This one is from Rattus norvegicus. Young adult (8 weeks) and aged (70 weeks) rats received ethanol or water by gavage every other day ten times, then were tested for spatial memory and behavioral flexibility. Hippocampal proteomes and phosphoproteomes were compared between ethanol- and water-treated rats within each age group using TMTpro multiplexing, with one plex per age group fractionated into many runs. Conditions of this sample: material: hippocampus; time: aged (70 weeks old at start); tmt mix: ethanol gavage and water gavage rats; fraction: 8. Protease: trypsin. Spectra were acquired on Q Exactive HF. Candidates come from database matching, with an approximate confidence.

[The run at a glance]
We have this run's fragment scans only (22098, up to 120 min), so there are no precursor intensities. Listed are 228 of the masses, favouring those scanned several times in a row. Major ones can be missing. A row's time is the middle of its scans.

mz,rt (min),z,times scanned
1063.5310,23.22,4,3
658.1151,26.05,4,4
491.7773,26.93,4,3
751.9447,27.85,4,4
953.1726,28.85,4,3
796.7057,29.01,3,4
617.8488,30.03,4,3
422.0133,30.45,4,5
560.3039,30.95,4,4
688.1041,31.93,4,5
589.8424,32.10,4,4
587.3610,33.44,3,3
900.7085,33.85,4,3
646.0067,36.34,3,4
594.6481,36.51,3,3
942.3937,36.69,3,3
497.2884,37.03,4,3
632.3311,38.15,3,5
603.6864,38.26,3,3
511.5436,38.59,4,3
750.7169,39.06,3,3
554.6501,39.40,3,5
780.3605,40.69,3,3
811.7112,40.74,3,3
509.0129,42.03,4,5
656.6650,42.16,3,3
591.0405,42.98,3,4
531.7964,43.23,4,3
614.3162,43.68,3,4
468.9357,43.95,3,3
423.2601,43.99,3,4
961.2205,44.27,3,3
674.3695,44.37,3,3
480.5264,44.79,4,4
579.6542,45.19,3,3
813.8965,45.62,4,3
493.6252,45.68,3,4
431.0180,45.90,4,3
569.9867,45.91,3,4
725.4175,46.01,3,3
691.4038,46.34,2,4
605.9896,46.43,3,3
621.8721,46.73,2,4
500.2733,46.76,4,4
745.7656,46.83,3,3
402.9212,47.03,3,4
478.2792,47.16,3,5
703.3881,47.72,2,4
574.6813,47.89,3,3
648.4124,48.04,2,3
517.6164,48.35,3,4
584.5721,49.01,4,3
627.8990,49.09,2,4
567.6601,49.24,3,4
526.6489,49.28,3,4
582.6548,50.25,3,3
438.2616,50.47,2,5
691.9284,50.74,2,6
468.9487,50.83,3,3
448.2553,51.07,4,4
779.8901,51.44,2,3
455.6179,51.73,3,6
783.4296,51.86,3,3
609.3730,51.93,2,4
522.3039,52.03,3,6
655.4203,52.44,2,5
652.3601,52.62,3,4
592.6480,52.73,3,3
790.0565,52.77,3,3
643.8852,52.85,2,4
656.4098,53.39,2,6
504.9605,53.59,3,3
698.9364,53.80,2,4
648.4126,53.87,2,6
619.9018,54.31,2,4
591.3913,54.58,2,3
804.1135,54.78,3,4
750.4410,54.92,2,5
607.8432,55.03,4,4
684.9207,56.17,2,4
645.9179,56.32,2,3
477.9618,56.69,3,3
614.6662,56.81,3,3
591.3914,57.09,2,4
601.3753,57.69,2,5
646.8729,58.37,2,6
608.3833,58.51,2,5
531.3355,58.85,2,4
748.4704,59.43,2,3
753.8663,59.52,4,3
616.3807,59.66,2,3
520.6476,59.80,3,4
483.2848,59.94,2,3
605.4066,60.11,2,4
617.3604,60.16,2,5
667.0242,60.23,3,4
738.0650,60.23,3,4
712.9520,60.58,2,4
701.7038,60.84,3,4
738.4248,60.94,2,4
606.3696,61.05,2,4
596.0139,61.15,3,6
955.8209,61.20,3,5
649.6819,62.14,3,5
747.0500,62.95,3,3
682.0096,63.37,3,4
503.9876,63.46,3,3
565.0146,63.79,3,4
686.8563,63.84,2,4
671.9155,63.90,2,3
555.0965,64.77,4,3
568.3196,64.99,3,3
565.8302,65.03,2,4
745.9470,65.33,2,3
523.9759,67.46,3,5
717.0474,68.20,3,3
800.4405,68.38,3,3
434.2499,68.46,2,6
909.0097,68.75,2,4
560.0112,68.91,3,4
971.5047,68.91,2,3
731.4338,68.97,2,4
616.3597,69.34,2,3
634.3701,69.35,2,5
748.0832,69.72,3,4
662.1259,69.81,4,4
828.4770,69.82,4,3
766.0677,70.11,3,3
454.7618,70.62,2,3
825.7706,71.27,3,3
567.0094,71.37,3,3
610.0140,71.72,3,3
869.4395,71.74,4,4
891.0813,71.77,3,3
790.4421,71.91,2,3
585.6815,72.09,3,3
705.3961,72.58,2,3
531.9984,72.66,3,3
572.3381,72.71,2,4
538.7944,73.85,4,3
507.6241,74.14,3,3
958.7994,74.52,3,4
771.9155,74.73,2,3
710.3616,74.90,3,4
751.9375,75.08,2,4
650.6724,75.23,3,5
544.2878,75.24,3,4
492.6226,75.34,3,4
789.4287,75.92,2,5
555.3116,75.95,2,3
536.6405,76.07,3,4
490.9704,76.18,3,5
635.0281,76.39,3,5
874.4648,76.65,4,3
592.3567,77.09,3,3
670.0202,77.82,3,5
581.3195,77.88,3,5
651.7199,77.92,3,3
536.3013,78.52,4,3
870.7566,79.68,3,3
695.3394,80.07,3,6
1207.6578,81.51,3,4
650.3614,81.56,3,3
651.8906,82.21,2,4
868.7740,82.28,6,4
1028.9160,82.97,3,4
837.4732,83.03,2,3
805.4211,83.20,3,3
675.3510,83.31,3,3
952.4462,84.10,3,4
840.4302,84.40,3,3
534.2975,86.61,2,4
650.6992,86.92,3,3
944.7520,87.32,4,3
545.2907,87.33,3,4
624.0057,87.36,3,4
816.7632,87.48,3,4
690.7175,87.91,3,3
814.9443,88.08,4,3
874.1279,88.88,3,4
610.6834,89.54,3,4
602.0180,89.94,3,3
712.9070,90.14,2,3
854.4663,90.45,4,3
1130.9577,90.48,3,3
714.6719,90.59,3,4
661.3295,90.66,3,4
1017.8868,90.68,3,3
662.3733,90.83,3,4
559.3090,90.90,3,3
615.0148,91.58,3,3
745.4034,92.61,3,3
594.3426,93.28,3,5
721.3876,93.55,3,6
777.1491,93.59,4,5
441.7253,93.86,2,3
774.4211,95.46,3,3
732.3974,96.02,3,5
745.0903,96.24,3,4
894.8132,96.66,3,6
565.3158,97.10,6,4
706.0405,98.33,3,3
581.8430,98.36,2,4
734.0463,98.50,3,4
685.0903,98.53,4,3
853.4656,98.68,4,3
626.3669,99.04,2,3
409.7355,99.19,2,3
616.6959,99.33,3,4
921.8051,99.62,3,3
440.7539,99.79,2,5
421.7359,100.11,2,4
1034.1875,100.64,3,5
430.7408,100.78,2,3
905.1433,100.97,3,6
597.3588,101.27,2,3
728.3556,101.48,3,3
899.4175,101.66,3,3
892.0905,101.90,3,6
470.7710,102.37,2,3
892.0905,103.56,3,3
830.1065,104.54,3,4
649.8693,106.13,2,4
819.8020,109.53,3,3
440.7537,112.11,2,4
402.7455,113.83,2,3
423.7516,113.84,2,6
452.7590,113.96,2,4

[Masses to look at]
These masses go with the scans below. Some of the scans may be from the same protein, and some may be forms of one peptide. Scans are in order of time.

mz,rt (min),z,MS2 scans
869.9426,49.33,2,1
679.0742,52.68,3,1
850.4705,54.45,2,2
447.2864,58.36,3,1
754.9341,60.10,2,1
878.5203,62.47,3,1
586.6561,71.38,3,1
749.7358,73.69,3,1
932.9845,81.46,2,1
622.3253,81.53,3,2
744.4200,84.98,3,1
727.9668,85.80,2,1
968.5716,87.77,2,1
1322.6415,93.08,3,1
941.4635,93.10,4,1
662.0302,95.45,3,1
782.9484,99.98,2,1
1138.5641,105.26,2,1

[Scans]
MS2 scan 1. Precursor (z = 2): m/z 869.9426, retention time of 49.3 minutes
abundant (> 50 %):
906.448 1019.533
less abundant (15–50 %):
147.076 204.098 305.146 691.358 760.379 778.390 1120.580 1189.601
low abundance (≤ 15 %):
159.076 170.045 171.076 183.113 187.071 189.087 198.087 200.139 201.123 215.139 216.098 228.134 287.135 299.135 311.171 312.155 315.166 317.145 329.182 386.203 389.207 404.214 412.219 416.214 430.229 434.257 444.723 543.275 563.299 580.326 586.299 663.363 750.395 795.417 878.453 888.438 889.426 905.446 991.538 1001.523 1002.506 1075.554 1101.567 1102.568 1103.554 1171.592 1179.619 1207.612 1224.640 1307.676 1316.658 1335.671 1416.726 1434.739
Identified fragments: 147.076 is y1, 204.098 is y2, 305.146 is y3, 404.214 is y4, 434.257 is b1, 563.299 is b2, 691.358 is b3, 778.390 is b4, 906.448 is b5, 1019.533 is b6, 1120.580 is b7, 1207.612 is b8, 1335.671 is b9, 1434.739 is b10, 187.071 is y2-NH3, 287.135 is y3-H2O, 386.203 is y4-H2O, 760.379 is b4-H2O, 888.438 is b5-H2O, 889.426 is b5-NH3, 1001.523 is b6-H2O, 1002.506 is b6-NH3, 1102.568 is b7-H2O, 1103.554 is b7-NH3, 1189.601 is b8-H2O, 1416.726 is b10-H2O, 663.363 is a3, 750.395 is a4, 878.453 is a5, 991.538 is a6, 1179.619 is a8, 1307.676 is a9, 159.076 is TG internal, 171.076 is TS-H2O internal, 183.113 is VT-H2O internal, 189.087 is TS internal, 198.087 is QS-H2O internal, 200.139 is QV-CO internal, 201.123 is VT internal, 215.139 is IT internal, 216.098 is QS internal, 228.134 is QV internal, 299.135 is TSQ-H2O internal, 311.171 is SQI-H2O internal, 315.166 is SQV internal, 317.145 is TSQ internal, 329.182 is SQI internal, 416.214 is TSQV internal, 430.229 is SQIT internal
Sequence: (tmtpro)-EEQSQITSQVTGQ
Confidence: secure
Source protein: AP-2 complex subunit mu (Ap2m1, P84092)

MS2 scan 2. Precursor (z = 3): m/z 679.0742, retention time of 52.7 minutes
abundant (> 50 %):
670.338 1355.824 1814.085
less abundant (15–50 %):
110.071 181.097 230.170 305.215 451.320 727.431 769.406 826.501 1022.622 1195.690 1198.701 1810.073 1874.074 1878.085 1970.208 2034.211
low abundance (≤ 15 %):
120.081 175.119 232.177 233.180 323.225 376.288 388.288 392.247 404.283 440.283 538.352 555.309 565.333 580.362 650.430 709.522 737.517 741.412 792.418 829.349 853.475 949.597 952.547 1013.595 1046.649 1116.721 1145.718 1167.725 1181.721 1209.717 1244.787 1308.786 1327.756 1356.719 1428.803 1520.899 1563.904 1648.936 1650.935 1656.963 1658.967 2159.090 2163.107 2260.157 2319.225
Identified fragments: 451.320 is y1, 580.362 is y2, 727.431 is y3, 826.501 is y4, 1022.622 is y6, 737.517 is b1, 1013.595 is b3, 1209.717 is b5, 1308.786 is b6, 949.597 is b3-CH4SO, 1046.649 is b4-CH4SO, 1145.718 is b5-CH4SO, 1244.787 is b6-CH4SO, 1520.899 is b8-CH4SO, 709.522 is a1, 1181.721 is a5, 120.081 is imm. F, 305.215 is intact tag
Sequence: (tmtpro)-K(tmtpro)M(ox)EPVVFEK(tmtpro)
Confidence: probable
Source protein: Small ArfGAP2 (Smap2, A0A8J8XM71)

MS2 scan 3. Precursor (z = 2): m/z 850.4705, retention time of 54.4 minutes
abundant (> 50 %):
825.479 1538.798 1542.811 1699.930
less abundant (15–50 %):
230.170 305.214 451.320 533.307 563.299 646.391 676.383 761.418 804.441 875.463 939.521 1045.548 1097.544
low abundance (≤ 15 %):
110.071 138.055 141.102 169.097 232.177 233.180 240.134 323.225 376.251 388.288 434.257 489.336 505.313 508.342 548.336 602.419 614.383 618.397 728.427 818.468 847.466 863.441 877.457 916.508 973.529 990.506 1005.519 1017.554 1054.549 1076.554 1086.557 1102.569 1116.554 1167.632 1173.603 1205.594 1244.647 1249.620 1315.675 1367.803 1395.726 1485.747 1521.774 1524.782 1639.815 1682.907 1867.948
Identified fragments: 451.320 is y1, 614.383 is y2, 728.427 is y3, 825.479 is y4, 939.521 is y5, 1054.549 is y6, 1167.632 is y7, 533.307 is b2, 646.391 is b3, 761.418 is b4, 875.463 is b5, 1086.557 is b7, 1249.620 is b8, 505.313 is a2, 618.397 is a3, 847.466 is a5, 1699.930 is precursor, 305.214 is intact tag
Sequence: (tmtpro)-PMIDNPNYK(tmtpro)
Confidence: secure
Source protein: Calnexin (Canx, P35565)

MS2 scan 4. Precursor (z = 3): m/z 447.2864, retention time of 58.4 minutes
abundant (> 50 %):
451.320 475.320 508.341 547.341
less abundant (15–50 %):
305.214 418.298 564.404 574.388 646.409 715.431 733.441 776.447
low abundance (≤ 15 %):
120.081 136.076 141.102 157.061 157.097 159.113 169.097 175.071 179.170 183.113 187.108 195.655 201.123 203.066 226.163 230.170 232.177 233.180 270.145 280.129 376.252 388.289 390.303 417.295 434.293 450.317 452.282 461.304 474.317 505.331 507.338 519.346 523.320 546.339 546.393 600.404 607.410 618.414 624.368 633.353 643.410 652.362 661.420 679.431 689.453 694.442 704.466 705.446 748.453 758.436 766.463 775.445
Identified fragments: 451.320 is y1, 226.163 is y1^2, 564.404 is y2, 679.431 is y3, 766.463 is y4, 418.298 is b1, 475.320 is b2, 574.388 is b3, 661.420 is b4, 776.447 is b5, 434.293 is y1-NH3, 748.453 is y4-H2O, 643.410 is b4-H2O, 758.436 is b5-H2O, 390.303 is a1, 546.393 is a3, 157.097 is GV internal, 159.113 is VS-CO internal, 169.097 is VS-H2O internal, 175.071 is SD-CO internal, 187.108 is VS internal, 203.066 is SD internal, 305.214 is intact tag
Sequence: (tmtpro)-IGVSDIK(tmtpro)
Confidence: secure
Source protein: Calcium/calmodulin-dependent protein kinase kinase 1 (Camkk1, P97756)

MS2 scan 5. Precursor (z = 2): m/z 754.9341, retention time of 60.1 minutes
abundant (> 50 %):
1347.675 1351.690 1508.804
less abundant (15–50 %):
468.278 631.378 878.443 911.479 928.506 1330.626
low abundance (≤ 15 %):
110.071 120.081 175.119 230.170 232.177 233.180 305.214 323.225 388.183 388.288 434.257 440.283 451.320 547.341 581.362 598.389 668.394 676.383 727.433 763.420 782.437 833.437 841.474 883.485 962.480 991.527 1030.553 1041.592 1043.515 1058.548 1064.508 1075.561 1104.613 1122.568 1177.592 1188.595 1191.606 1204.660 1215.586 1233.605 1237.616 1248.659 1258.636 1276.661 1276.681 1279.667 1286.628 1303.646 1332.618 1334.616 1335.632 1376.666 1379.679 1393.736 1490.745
Identified fragments: 451.320 is y1, 598.389 is y2, 727.433 is y3, 841.474 is y4, 928.506 is y5, 1041.592 is y6, 468.278 is b1, 581.362 is b2, 668.394 is b3, 782.437 is b4, 911.479 is b5, 1058.548 is b6, 440.283 is a1, 883.485 is a5, 1030.553 is a6, 120.081 is imm. F, 305.214 is intact tag
Sequence: (tmtpro)-YLSNEFK(tmtpro)
Confidence: secure
Source protein: Calsyntenin-1 (Clstn1, Q6Q0N0)

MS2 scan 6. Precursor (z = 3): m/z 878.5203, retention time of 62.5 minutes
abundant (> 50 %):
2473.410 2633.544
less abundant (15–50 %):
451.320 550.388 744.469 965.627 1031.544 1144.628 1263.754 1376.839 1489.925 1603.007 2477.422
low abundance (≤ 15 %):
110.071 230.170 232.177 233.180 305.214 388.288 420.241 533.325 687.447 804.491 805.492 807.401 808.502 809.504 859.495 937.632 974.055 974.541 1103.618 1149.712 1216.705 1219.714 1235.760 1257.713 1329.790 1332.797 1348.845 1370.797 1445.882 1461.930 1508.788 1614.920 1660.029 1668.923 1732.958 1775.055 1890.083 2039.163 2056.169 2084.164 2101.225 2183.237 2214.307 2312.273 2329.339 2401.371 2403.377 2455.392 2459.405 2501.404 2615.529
Identified fragments: 451.320 is y1, 550.388 is y2, 687.447 is y3, 744.469 is y4, 859.495 is y5, 1031.544 is y7, 1144.628 is y8, 1257.713 is y9, 1370.797 is y10, 1668.923 is y13, 2101.225 is y14, 2214.307 is y15, 420.241 is b1, 533.325 is b2, 965.627 is b3, 1149.712 is b5, 1263.754 is b6, 1376.839 is b7, 1489.925 is b8, 1603.007 is b9, 1660.029 is b10, 1775.055 is b11, 1890.083 is b12, 974.055 is b13^2, 2084.164 is b14, 2183.237 is b15, 937.632 is a3, 1235.760 is a6, 1348.845 is a7, 1461.930 is a8, 2056.169 is a14, 2633.544 is precursor, 110.071 is imm. H, 305.214 is intact tag
Sequence: (tmtpro)-DIK(tmtpro)PSNLLLGDDGHVK(tmtpro)
Confidence: secure
Source protein: Calcium/calmodulin-dependent protein kinase kinase 1 (Camkk1, P97756)

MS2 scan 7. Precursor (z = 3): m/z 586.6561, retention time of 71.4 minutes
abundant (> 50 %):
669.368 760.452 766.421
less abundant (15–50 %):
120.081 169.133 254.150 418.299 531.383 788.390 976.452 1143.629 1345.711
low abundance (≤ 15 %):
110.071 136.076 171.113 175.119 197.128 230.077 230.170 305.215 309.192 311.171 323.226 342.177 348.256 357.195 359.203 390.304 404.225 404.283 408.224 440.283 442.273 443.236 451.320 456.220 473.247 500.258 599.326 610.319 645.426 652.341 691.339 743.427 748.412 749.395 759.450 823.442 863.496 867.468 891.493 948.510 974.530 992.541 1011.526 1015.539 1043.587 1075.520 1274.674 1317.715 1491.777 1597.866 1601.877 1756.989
Identified fragments: 175.119 is y1, 359.203 is y3, 473.247 is y4, 669.368 is y6, 766.421 is y7, 867.468 is y8, 418.299 is b1, 531.383 is b2, 645.426 is b3, 760.452 is b4, 891.493 is b5, 992.541 is b6, 342.177 is y3-NH3, 456.220 is y4-NH3, 652.341 is y6-NH3, 748.412 is y7-H2O, 749.395 is y7-NH3, 743.427 is b4-NH3, 974.530 is b6-H2O, 390.304 is a1, 863.496 is a5, 169.133 is PV-CO internal, 197.128 is PV internal, 230.077 is ND internal, 311.171 is PVN internal, 408.224 is PPVN internal, 305.215 is intact tag
Sequence: (tmtpro)-LLNDMTPPVNPSR
Confidence: secure
Source protein: Calnexin (Canx, P35565)

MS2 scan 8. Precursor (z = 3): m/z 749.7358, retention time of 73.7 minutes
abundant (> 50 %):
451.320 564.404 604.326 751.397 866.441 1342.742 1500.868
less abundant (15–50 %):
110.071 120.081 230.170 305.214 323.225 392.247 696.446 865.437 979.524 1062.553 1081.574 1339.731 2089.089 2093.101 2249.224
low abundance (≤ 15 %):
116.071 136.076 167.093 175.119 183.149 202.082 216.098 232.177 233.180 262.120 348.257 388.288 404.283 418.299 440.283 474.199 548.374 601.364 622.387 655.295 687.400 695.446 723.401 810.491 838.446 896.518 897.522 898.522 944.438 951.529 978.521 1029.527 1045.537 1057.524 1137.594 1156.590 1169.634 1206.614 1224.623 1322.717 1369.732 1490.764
Identified fragments: 451.320 is y1, 564.404 is y2, 695.446 is y3, 896.518 is y5, 392.247 is b1, 604.326 is b3, 751.397 is b4, 865.437 is b5, 978.521 is b6, 723.401 is a4, 474.199 is PDFN internal, 120.081 is imm. F, 305.214 is intact tag
Sequence: (tmtpro)-SPDFNLTGSQSNMLK(tmtpro)
Confidence: secure
Source protein: Glutamate receptor ionotropic, NMDA 2A (Grin2a, Q00959)

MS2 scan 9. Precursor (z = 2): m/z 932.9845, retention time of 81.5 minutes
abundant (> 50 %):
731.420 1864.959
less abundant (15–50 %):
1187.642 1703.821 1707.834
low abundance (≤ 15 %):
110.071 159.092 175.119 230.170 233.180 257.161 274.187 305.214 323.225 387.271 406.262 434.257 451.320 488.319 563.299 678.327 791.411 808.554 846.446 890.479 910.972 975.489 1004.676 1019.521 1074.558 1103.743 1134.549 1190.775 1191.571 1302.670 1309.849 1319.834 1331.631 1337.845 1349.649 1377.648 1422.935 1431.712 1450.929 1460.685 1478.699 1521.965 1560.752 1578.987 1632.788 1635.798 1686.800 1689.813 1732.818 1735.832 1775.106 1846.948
Identified fragments: 175.119 is y1, 274.187 is y2, 387.271 is y3, 488.319 is y4, 731.420 is y6, 846.446 is y7, 975.489 is y8, 1074.558 is y9, 1187.642 is y10, 1302.670 is y11, 1431.712 is y12, 434.257 is b1, 563.299 is b2, 678.327 is b3, 791.411 is b4, 890.479 is b5, 1019.521 is b6, 1134.549 is b7, 1191.571 is b8, 1377.648 is b9, 1478.699 is b10, 257.161 is y2-NH3, 1460.685 is b10-H2O, 406.262 is a1, 1349.649 is a9, 1864.959 is precursor, 159.092 is imm. W, 305.214 is intact tag
Sequence: (tmtpro)-EEDIVEDGWTIVR
Confidence: secure
Source protein: Pre-rRNA-processing protein TSR2 homolog (Tsr2, A0A8I5ZLR7)

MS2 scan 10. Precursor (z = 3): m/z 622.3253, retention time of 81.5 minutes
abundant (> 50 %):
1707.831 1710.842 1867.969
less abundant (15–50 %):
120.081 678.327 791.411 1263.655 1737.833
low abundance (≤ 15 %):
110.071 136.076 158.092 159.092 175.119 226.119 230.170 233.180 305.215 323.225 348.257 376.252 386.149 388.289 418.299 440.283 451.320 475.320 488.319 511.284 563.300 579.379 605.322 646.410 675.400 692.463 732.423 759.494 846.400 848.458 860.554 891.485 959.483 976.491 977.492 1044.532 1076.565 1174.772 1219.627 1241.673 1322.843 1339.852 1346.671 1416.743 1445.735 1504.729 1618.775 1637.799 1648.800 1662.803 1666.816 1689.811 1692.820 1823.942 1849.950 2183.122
The same neutral mass as scan 9, at another charge and at about the same time. Recurring here: that scan's b2, b3, b4, y1 and y4.
Identified fragments: 175.119 is y1, 488.319 is y4, 563.300 is b2, 678.327 is b3, 791.411 is b4, 158.092 is y1-NH3, 159.092 is imm. W, 305.215 is intact tag
Sequence: (tmtpro)-EEDIVEDGWTIVR
Confidence: probable
Source protein: Pre-rRNA-processing protein TSR2 homolog (Tsr2, A0A8I5ZLR7)

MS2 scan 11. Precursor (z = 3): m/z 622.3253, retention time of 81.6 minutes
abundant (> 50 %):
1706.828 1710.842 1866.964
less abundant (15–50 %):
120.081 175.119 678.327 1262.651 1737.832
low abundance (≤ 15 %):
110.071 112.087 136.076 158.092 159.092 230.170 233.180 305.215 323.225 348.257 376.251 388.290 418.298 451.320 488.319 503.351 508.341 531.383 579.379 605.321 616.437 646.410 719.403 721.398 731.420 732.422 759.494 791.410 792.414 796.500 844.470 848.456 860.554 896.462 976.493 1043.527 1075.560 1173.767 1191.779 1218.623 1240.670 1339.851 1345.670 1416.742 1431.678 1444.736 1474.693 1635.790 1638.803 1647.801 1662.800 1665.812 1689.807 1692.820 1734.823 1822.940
Same precursor as scan 10 and at about the same time. The peaks in common include scan 10's b3, b4, y1 and y4.
Identified fragments: 175.119 is y1, 488.319 is y4, 731.420 is y6, 678.327 is b3, 791.410 is b4, 158.092 is y1-NH3, 112.087 is imm. R-NH3, 159.092 is imm. W, 305.215 is intact tag
Sequence: (tmtpro)-EEDIVEDGWTIVR
Confidence: probable
Source protein: Pre-rRNA-processing protein TSR2 homolog (Tsr2, A0A8I5ZLR7)

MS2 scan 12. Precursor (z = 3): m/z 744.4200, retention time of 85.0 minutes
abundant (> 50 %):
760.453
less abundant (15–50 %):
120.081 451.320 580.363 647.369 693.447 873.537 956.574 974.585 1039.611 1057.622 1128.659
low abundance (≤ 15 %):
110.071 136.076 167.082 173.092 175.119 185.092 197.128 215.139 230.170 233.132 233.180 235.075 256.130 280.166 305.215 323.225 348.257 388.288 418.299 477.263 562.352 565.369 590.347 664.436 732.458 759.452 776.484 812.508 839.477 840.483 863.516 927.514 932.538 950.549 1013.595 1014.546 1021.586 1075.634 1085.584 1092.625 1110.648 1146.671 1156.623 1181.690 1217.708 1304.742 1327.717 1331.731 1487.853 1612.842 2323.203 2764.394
Identified fragments: 451.320 is y1, 580.363 is y2, 693.447 is y3, 840.483 is y4, 927.514 is y5, 1014.546 is y6, 1085.584 is y7, 1156.623 is y8, 477.263 is b2, 590.347 is b3, 647.369 is b4, 760.453 is b5, 873.537 is b6, 974.585 is b7, 1075.634 is b8, 1146.671 is b9, 1217.708 is b10, 1304.742 is b11, 776.484 is y4-CH4SO, 863.516 is y5-CH4SO, 950.549 is y6-CH4SO, 1021.586 is y7-CH4SO, 1092.625 is y8-CH4SO, 956.574 is b7-H2O, 1057.622 is b8-H2O, 1128.659 is b9-H2O, 562.352 is a3, 732.458 is a5, 173.092 is TA internal, 197.128 is LT-H2O internal, 215.139 is LT internal, 235.075 is SM(ox) internal, 305.215 is intact tag
Sequence: (tmtpro)-DGLGILTTAASSM(ox)LEK(tmtpro)
Confidence: secure
Source protein: Glutamate receptor ionotropic, NMDA 2A (Grin2a, Q00959)

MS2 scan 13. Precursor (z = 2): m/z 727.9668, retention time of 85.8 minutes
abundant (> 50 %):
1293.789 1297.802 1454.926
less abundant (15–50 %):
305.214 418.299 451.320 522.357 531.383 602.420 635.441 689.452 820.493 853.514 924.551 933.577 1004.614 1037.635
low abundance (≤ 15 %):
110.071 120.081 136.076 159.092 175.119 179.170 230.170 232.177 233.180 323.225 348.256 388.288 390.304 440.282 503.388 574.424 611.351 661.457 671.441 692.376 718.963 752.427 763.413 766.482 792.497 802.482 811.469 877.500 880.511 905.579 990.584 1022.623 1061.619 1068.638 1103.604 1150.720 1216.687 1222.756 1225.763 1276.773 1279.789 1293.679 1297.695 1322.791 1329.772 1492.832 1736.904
Identified fragments: 451.320 is y1, 522.357 is y2, 635.441 is y3, 766.482 is y4, 853.514 is y5, 924.551 is y6, 1037.635 is y7, 418.299 is b1, 531.383 is b2, 602.420 is b3, 689.452 is b4, 820.493 is b5, 933.577 is b6, 1004.614 is b7, 671.441 is b4-H2O, 802.482 is b5-H2O, 390.304 is a1, 503.388 is a2, 574.424 is a3, 661.457 is a4, 792.497 is a5, 905.579 is a6, 718.963 is precursor-H2O^2, 1454.926 is precursor, 305.214 is intact tag
Sequence: (tmtpro)-LLASMLAK(tmtpro)
Confidence: secure
Source protein: Phosphoribosyl pyrophosphate synthase-associated protein 1 (Prpsap1, Q63468)

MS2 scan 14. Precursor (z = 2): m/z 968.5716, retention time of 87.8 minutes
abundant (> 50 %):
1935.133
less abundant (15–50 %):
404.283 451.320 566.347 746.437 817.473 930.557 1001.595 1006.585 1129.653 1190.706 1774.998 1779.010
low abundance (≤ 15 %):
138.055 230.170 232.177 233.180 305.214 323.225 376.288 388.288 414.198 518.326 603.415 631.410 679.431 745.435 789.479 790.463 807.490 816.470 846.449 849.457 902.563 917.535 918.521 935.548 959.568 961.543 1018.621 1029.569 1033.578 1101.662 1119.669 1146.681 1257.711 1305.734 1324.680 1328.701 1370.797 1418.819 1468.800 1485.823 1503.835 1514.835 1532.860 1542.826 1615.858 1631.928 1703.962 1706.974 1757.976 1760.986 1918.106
Identified fragments: 451.320 is y1, 566.347 is y2, 679.431 is y3, 807.490 is y4, 935.548 is y5, 1006.585 is y6, 1119.669 is y7, 1190.706 is y8, 1305.734 is y9, 1418.819 is y10, 1532.860 is y11, 404.283 is b1, 518.326 is b2, 631.410 is b3, 746.437 is b4, 817.473 is b5, 930.557 is b6, 1001.595 is b7, 1129.653 is b8, 1257.711 is b9, 1370.797 is b10, 1485.823 is b11, 789.479 is y4-H2O, 790.463 is y4-NH3, 917.535 is y5-H2O, 918.521 is y5-NH3, 1101.662 is y7-H2O, 1468.800 is b11-NH3, 376.288 is a1, 603.415 is a3, 902.563 is a6, 959.568 is precursor-H2O^2, 414.198 is NLDA internal, 305.214 is intact tag
Sequence: (tmtpro)-VNLDALAQQLDK(tmtpro)
Confidence: secure
Source protein: sn-1-specific diacylglycerol lipase ABHD11 (Abhd11, A0A8I6AS56)

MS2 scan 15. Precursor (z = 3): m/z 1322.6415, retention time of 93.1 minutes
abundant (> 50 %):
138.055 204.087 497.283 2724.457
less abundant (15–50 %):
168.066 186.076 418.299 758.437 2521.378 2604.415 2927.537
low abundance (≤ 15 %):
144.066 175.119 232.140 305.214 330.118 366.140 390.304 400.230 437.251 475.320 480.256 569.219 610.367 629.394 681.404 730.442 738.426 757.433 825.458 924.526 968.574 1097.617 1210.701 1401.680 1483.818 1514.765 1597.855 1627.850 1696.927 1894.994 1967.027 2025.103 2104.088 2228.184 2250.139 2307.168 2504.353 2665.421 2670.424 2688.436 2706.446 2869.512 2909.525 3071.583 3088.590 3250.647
Identified fragments: 175.119 is y1, 232.140 is y2, 400.230 is y4, 497.283 is y5, 610.367 is y6, 681.404 is y7, 738.426 is y8, 825.458 is y9, 924.526 is y10, 2104.088 is y21, 418.299 is b1, 475.320 is b2, 629.394 is b4, 758.437 is b5, 968.574 is b7, 1097.617 is b8, 1210.701 is b9, 1483.818 is b11, 1597.855 is b12, 1696.927 is b13, 2025.103 is b17, 480.256 is y5-NH3, 1894.994 is b16-NH3, 390.304 is a1, 730.442 is a5, 138.055 is oxonium HexNAc fragment, 144.066 is oxonium HexNAc fragment, 168.066 is oxonium HexNAc-2H2O, 186.076 is oxonium HexNAc-H2O, 204.087 is oxonium HexNAc, 366.140 is oxonium HexHexNAc, 2521.378 is Y0, 2724.457 is Y1, 2927.537 is Y2, 305.214 is intact tag
Sequence: (tmtpro)-IGPGEPLELLC(cam)NVSGALPPAGR, glycosylated (about 1445 Da of glycan, composition uncertain)
Confidence: probable
Source protein: Immunoglobulin superfamily member 8 (Igsf8, A0A8I6ANQ3)

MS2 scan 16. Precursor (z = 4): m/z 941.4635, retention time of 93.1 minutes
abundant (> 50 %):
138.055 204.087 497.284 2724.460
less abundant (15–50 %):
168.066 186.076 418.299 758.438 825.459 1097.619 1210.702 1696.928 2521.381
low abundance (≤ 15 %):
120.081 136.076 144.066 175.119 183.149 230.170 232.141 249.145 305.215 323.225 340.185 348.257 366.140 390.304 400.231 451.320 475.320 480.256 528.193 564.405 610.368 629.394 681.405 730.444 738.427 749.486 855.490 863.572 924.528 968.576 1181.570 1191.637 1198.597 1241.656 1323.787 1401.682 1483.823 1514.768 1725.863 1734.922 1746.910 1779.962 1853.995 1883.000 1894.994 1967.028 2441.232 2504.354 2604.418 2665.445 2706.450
Identified fragments: 175.119 is y1, 232.141 is y2, 400.231 is y4, 497.284 is y5, 249.145 is y5^2, 610.368 is y6, 681.405 is y7, 738.427 is y8, 825.459 is y9, 924.528 is y10, 1198.597 is y12, 418.299 is b1, 475.320 is b2, 629.394 is b4, 758.438 is b5, 855.490 is b6, 968.576 is b7, 1097.619 is b8, 1210.702 is b9, 1323.787 is b10, 1483.823 is b11, 1696.928 is b13, 480.256 is y5-NH3, 1181.570 is y12-NH3, 1746.910 is y17-NH3, 1894.994 is b16-NH3, 390.304 is a1, 730.444 is a5, 138.055 is oxonium HexNAc fragment, 144.066 is oxonium HexNAc fragment, 168.066 is oxonium HexNAc-2H2O, 186.076 is oxonium HexNAc-H2O, 204.087 is oxonium HexNAc, 366.140 is oxonium HexHexNAc, 528.193 is oxonium Hex2HexNAc, 2521.381 is Y0, 2724.460 is Y1, 340.185 is EPL internal, 305.215 is intact tag
Sequence: (tmtpro)-IGPGEPLELLC(cam)NVSGALPPAGR carrying about 1241 Da of N-glycan of unsettled composition
Confidence: probable
Source protein: Immunoglobulin superfamily member 8 (Igsf8, A0A8I6ANQ3)

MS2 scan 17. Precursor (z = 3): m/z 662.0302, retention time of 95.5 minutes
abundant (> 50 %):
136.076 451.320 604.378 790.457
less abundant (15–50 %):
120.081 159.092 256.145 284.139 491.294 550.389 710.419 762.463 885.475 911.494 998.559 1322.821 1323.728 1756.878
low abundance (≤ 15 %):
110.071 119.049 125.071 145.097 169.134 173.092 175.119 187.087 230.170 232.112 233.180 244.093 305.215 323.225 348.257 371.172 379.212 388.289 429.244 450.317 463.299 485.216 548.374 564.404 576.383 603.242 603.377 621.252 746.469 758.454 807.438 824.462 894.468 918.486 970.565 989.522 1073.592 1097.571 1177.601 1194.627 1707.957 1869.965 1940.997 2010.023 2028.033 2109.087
Identified fragments: 451.320 is y1, 550.389 is y2, 710.419 is y3, 824.462 is y4, 911.494 is y5, 1097.571 is y6, 1194.627 is y7, 491.294 is b1, 604.378 is b2, 790.457 is b3, 1073.592 is b5, 807.438 is y4-NH3, 894.468 is y5-NH3, 1177.601 is y7-NH3, 463.299 is a1, 576.383 is a2, 762.463 is a3, 256.145 is WP-CO internal, 284.139 is WP internal, 371.172 is PWS internal, 485.216 is PWSN internal, 159.092 is imm. W, 305.215 is intact tag
Sequence: (tmtpro)-WLWPWSNC(cam)VK(tmtpro)
Confidence: secure
Source protein: Autophagy related 2A (Atg2a, A0A8I6A310)

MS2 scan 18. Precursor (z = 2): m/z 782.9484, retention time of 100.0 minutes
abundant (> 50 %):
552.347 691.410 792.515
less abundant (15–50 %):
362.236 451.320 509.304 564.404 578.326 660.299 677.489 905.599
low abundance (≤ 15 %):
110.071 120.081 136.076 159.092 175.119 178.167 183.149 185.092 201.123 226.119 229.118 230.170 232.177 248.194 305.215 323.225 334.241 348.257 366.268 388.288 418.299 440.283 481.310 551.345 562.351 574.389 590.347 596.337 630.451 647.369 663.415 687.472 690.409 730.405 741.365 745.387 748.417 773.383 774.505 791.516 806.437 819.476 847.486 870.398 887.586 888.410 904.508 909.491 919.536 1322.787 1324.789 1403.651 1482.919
Identified fragments: 451.320 is y1, 564.404 is y2, 677.489 is y3, 792.515 is y4, 905.599 is y5, 362.236 is b1, 509.304 is b2, 660.299 is b3, 773.383 is b4, 888.410 is b5, 774.505 is y4-H2O, 887.586 is y5-H2O, 870.398 is b5-H2O, 334.241 is a1, 481.310 is a2, 745.387 is a4, 201.123 is ID-CO internal, 229.118 is ID internal, 120.081 is imm. F, 305.215 is intact tag
Sequence: (tmtpro)-GFC(triox)IDILK(tmtpro)
Confidence: probable
Source protein: Glutamate receptor ionotropic, NMDA 2A (Grin2a, Q00959) (or a close relative)

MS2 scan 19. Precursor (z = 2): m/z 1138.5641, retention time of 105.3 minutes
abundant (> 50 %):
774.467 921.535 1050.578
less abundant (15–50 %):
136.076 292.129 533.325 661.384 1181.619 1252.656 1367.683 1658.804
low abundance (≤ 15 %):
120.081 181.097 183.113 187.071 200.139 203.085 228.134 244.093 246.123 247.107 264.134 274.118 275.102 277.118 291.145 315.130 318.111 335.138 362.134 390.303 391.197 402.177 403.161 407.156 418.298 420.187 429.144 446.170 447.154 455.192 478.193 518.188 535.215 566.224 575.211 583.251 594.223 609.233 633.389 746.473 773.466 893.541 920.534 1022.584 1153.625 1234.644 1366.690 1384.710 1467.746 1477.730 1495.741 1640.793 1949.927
Identified fragments: none made
Sequence: no reliable match

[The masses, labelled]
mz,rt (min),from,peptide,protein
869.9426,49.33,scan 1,(tmtpro)-EEQSQITSQVTGQ,Ap2m1
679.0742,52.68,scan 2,(tmtpro)-K(tmtpro)M(ox)EPVVFEK(tmtpro),Smap2
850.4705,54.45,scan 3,(tmtpro)-PMIDNPNYK(tmtpro),Canx
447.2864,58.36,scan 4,(tmtpro)-IGVSDIK(tmtpro),Camkk1
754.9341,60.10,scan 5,(tmtpro)-YLSNEFK(tmtpro),Clstn1
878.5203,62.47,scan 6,(tmtpro)-DIK(tmtpro)PSNLLLGDDGHVK(tmtpro),Camkk1
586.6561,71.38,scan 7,(tmtpro)-LLNDMTPPVNPSR,Canx
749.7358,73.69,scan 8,(tmtpro)-SPDFNLTGSQSNMLK(tmtpro),Grin2a
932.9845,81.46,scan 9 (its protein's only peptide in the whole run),(tmtpro)-EEDIVEDGWTIVR,Tsr2 (rests on one peptide)
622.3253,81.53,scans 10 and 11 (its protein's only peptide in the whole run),(tmtpro)-EEDIVEDGWTIVR,Tsr2 (rests on one peptide)
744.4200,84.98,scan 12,(tmtpro)-DGLGILTTAASSM(ox)LEK(tmtpro),Grin2a
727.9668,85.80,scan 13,(tmtpro)-LLASMLAK(tmtpro),Prpsap1
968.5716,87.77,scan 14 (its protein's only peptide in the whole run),(tmtpro)-VNLDALAQQLDK(tmtpro),Abhd11 (rests on one peptide)
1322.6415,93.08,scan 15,"(tmtpro)-IGPGEPLELLC(cam)NVSGALPPAGR, glycosylated (about 1445 Da of glycan, composition uncertain)",Igsf8
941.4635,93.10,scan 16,(tmtpro)-IGPGEPLELLC(cam)NVSGALPPAGR plus an N-glycan near 1241 Da; its composition is open,Igsf8
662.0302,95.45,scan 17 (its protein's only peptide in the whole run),(tmtpro)-WLWPWSNC(cam)VK(tmtpro),Atg2a (rests on one peptide)
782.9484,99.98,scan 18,(tmtpro)-GFC(triox)IDILK(tmtpro),Grin2a (or a close relative)
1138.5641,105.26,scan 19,no label,-

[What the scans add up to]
- Scans 3 and 7: 2 peptides of Calnexin (Canx, P35565). These scans cover residues 263-275 and 373-381 of its 591 residues.
- Scans 4 and 6: 2 peptides of Calcium/calmodulin-dependent protein kinase kinase 1 (Camkk1, P97756). These scans cover residues 275-290 and 398-404 of its 505 residues.
- Scans 8, 12 and 18: 3 peptides of Glutamate receptor ionotropic, NMDA 2A (Grin2a, Q00959). These scans cover residues 294-309, 458-465 and 882-896 of its 1464 residues. 1 of the peptides could also come from a close relative.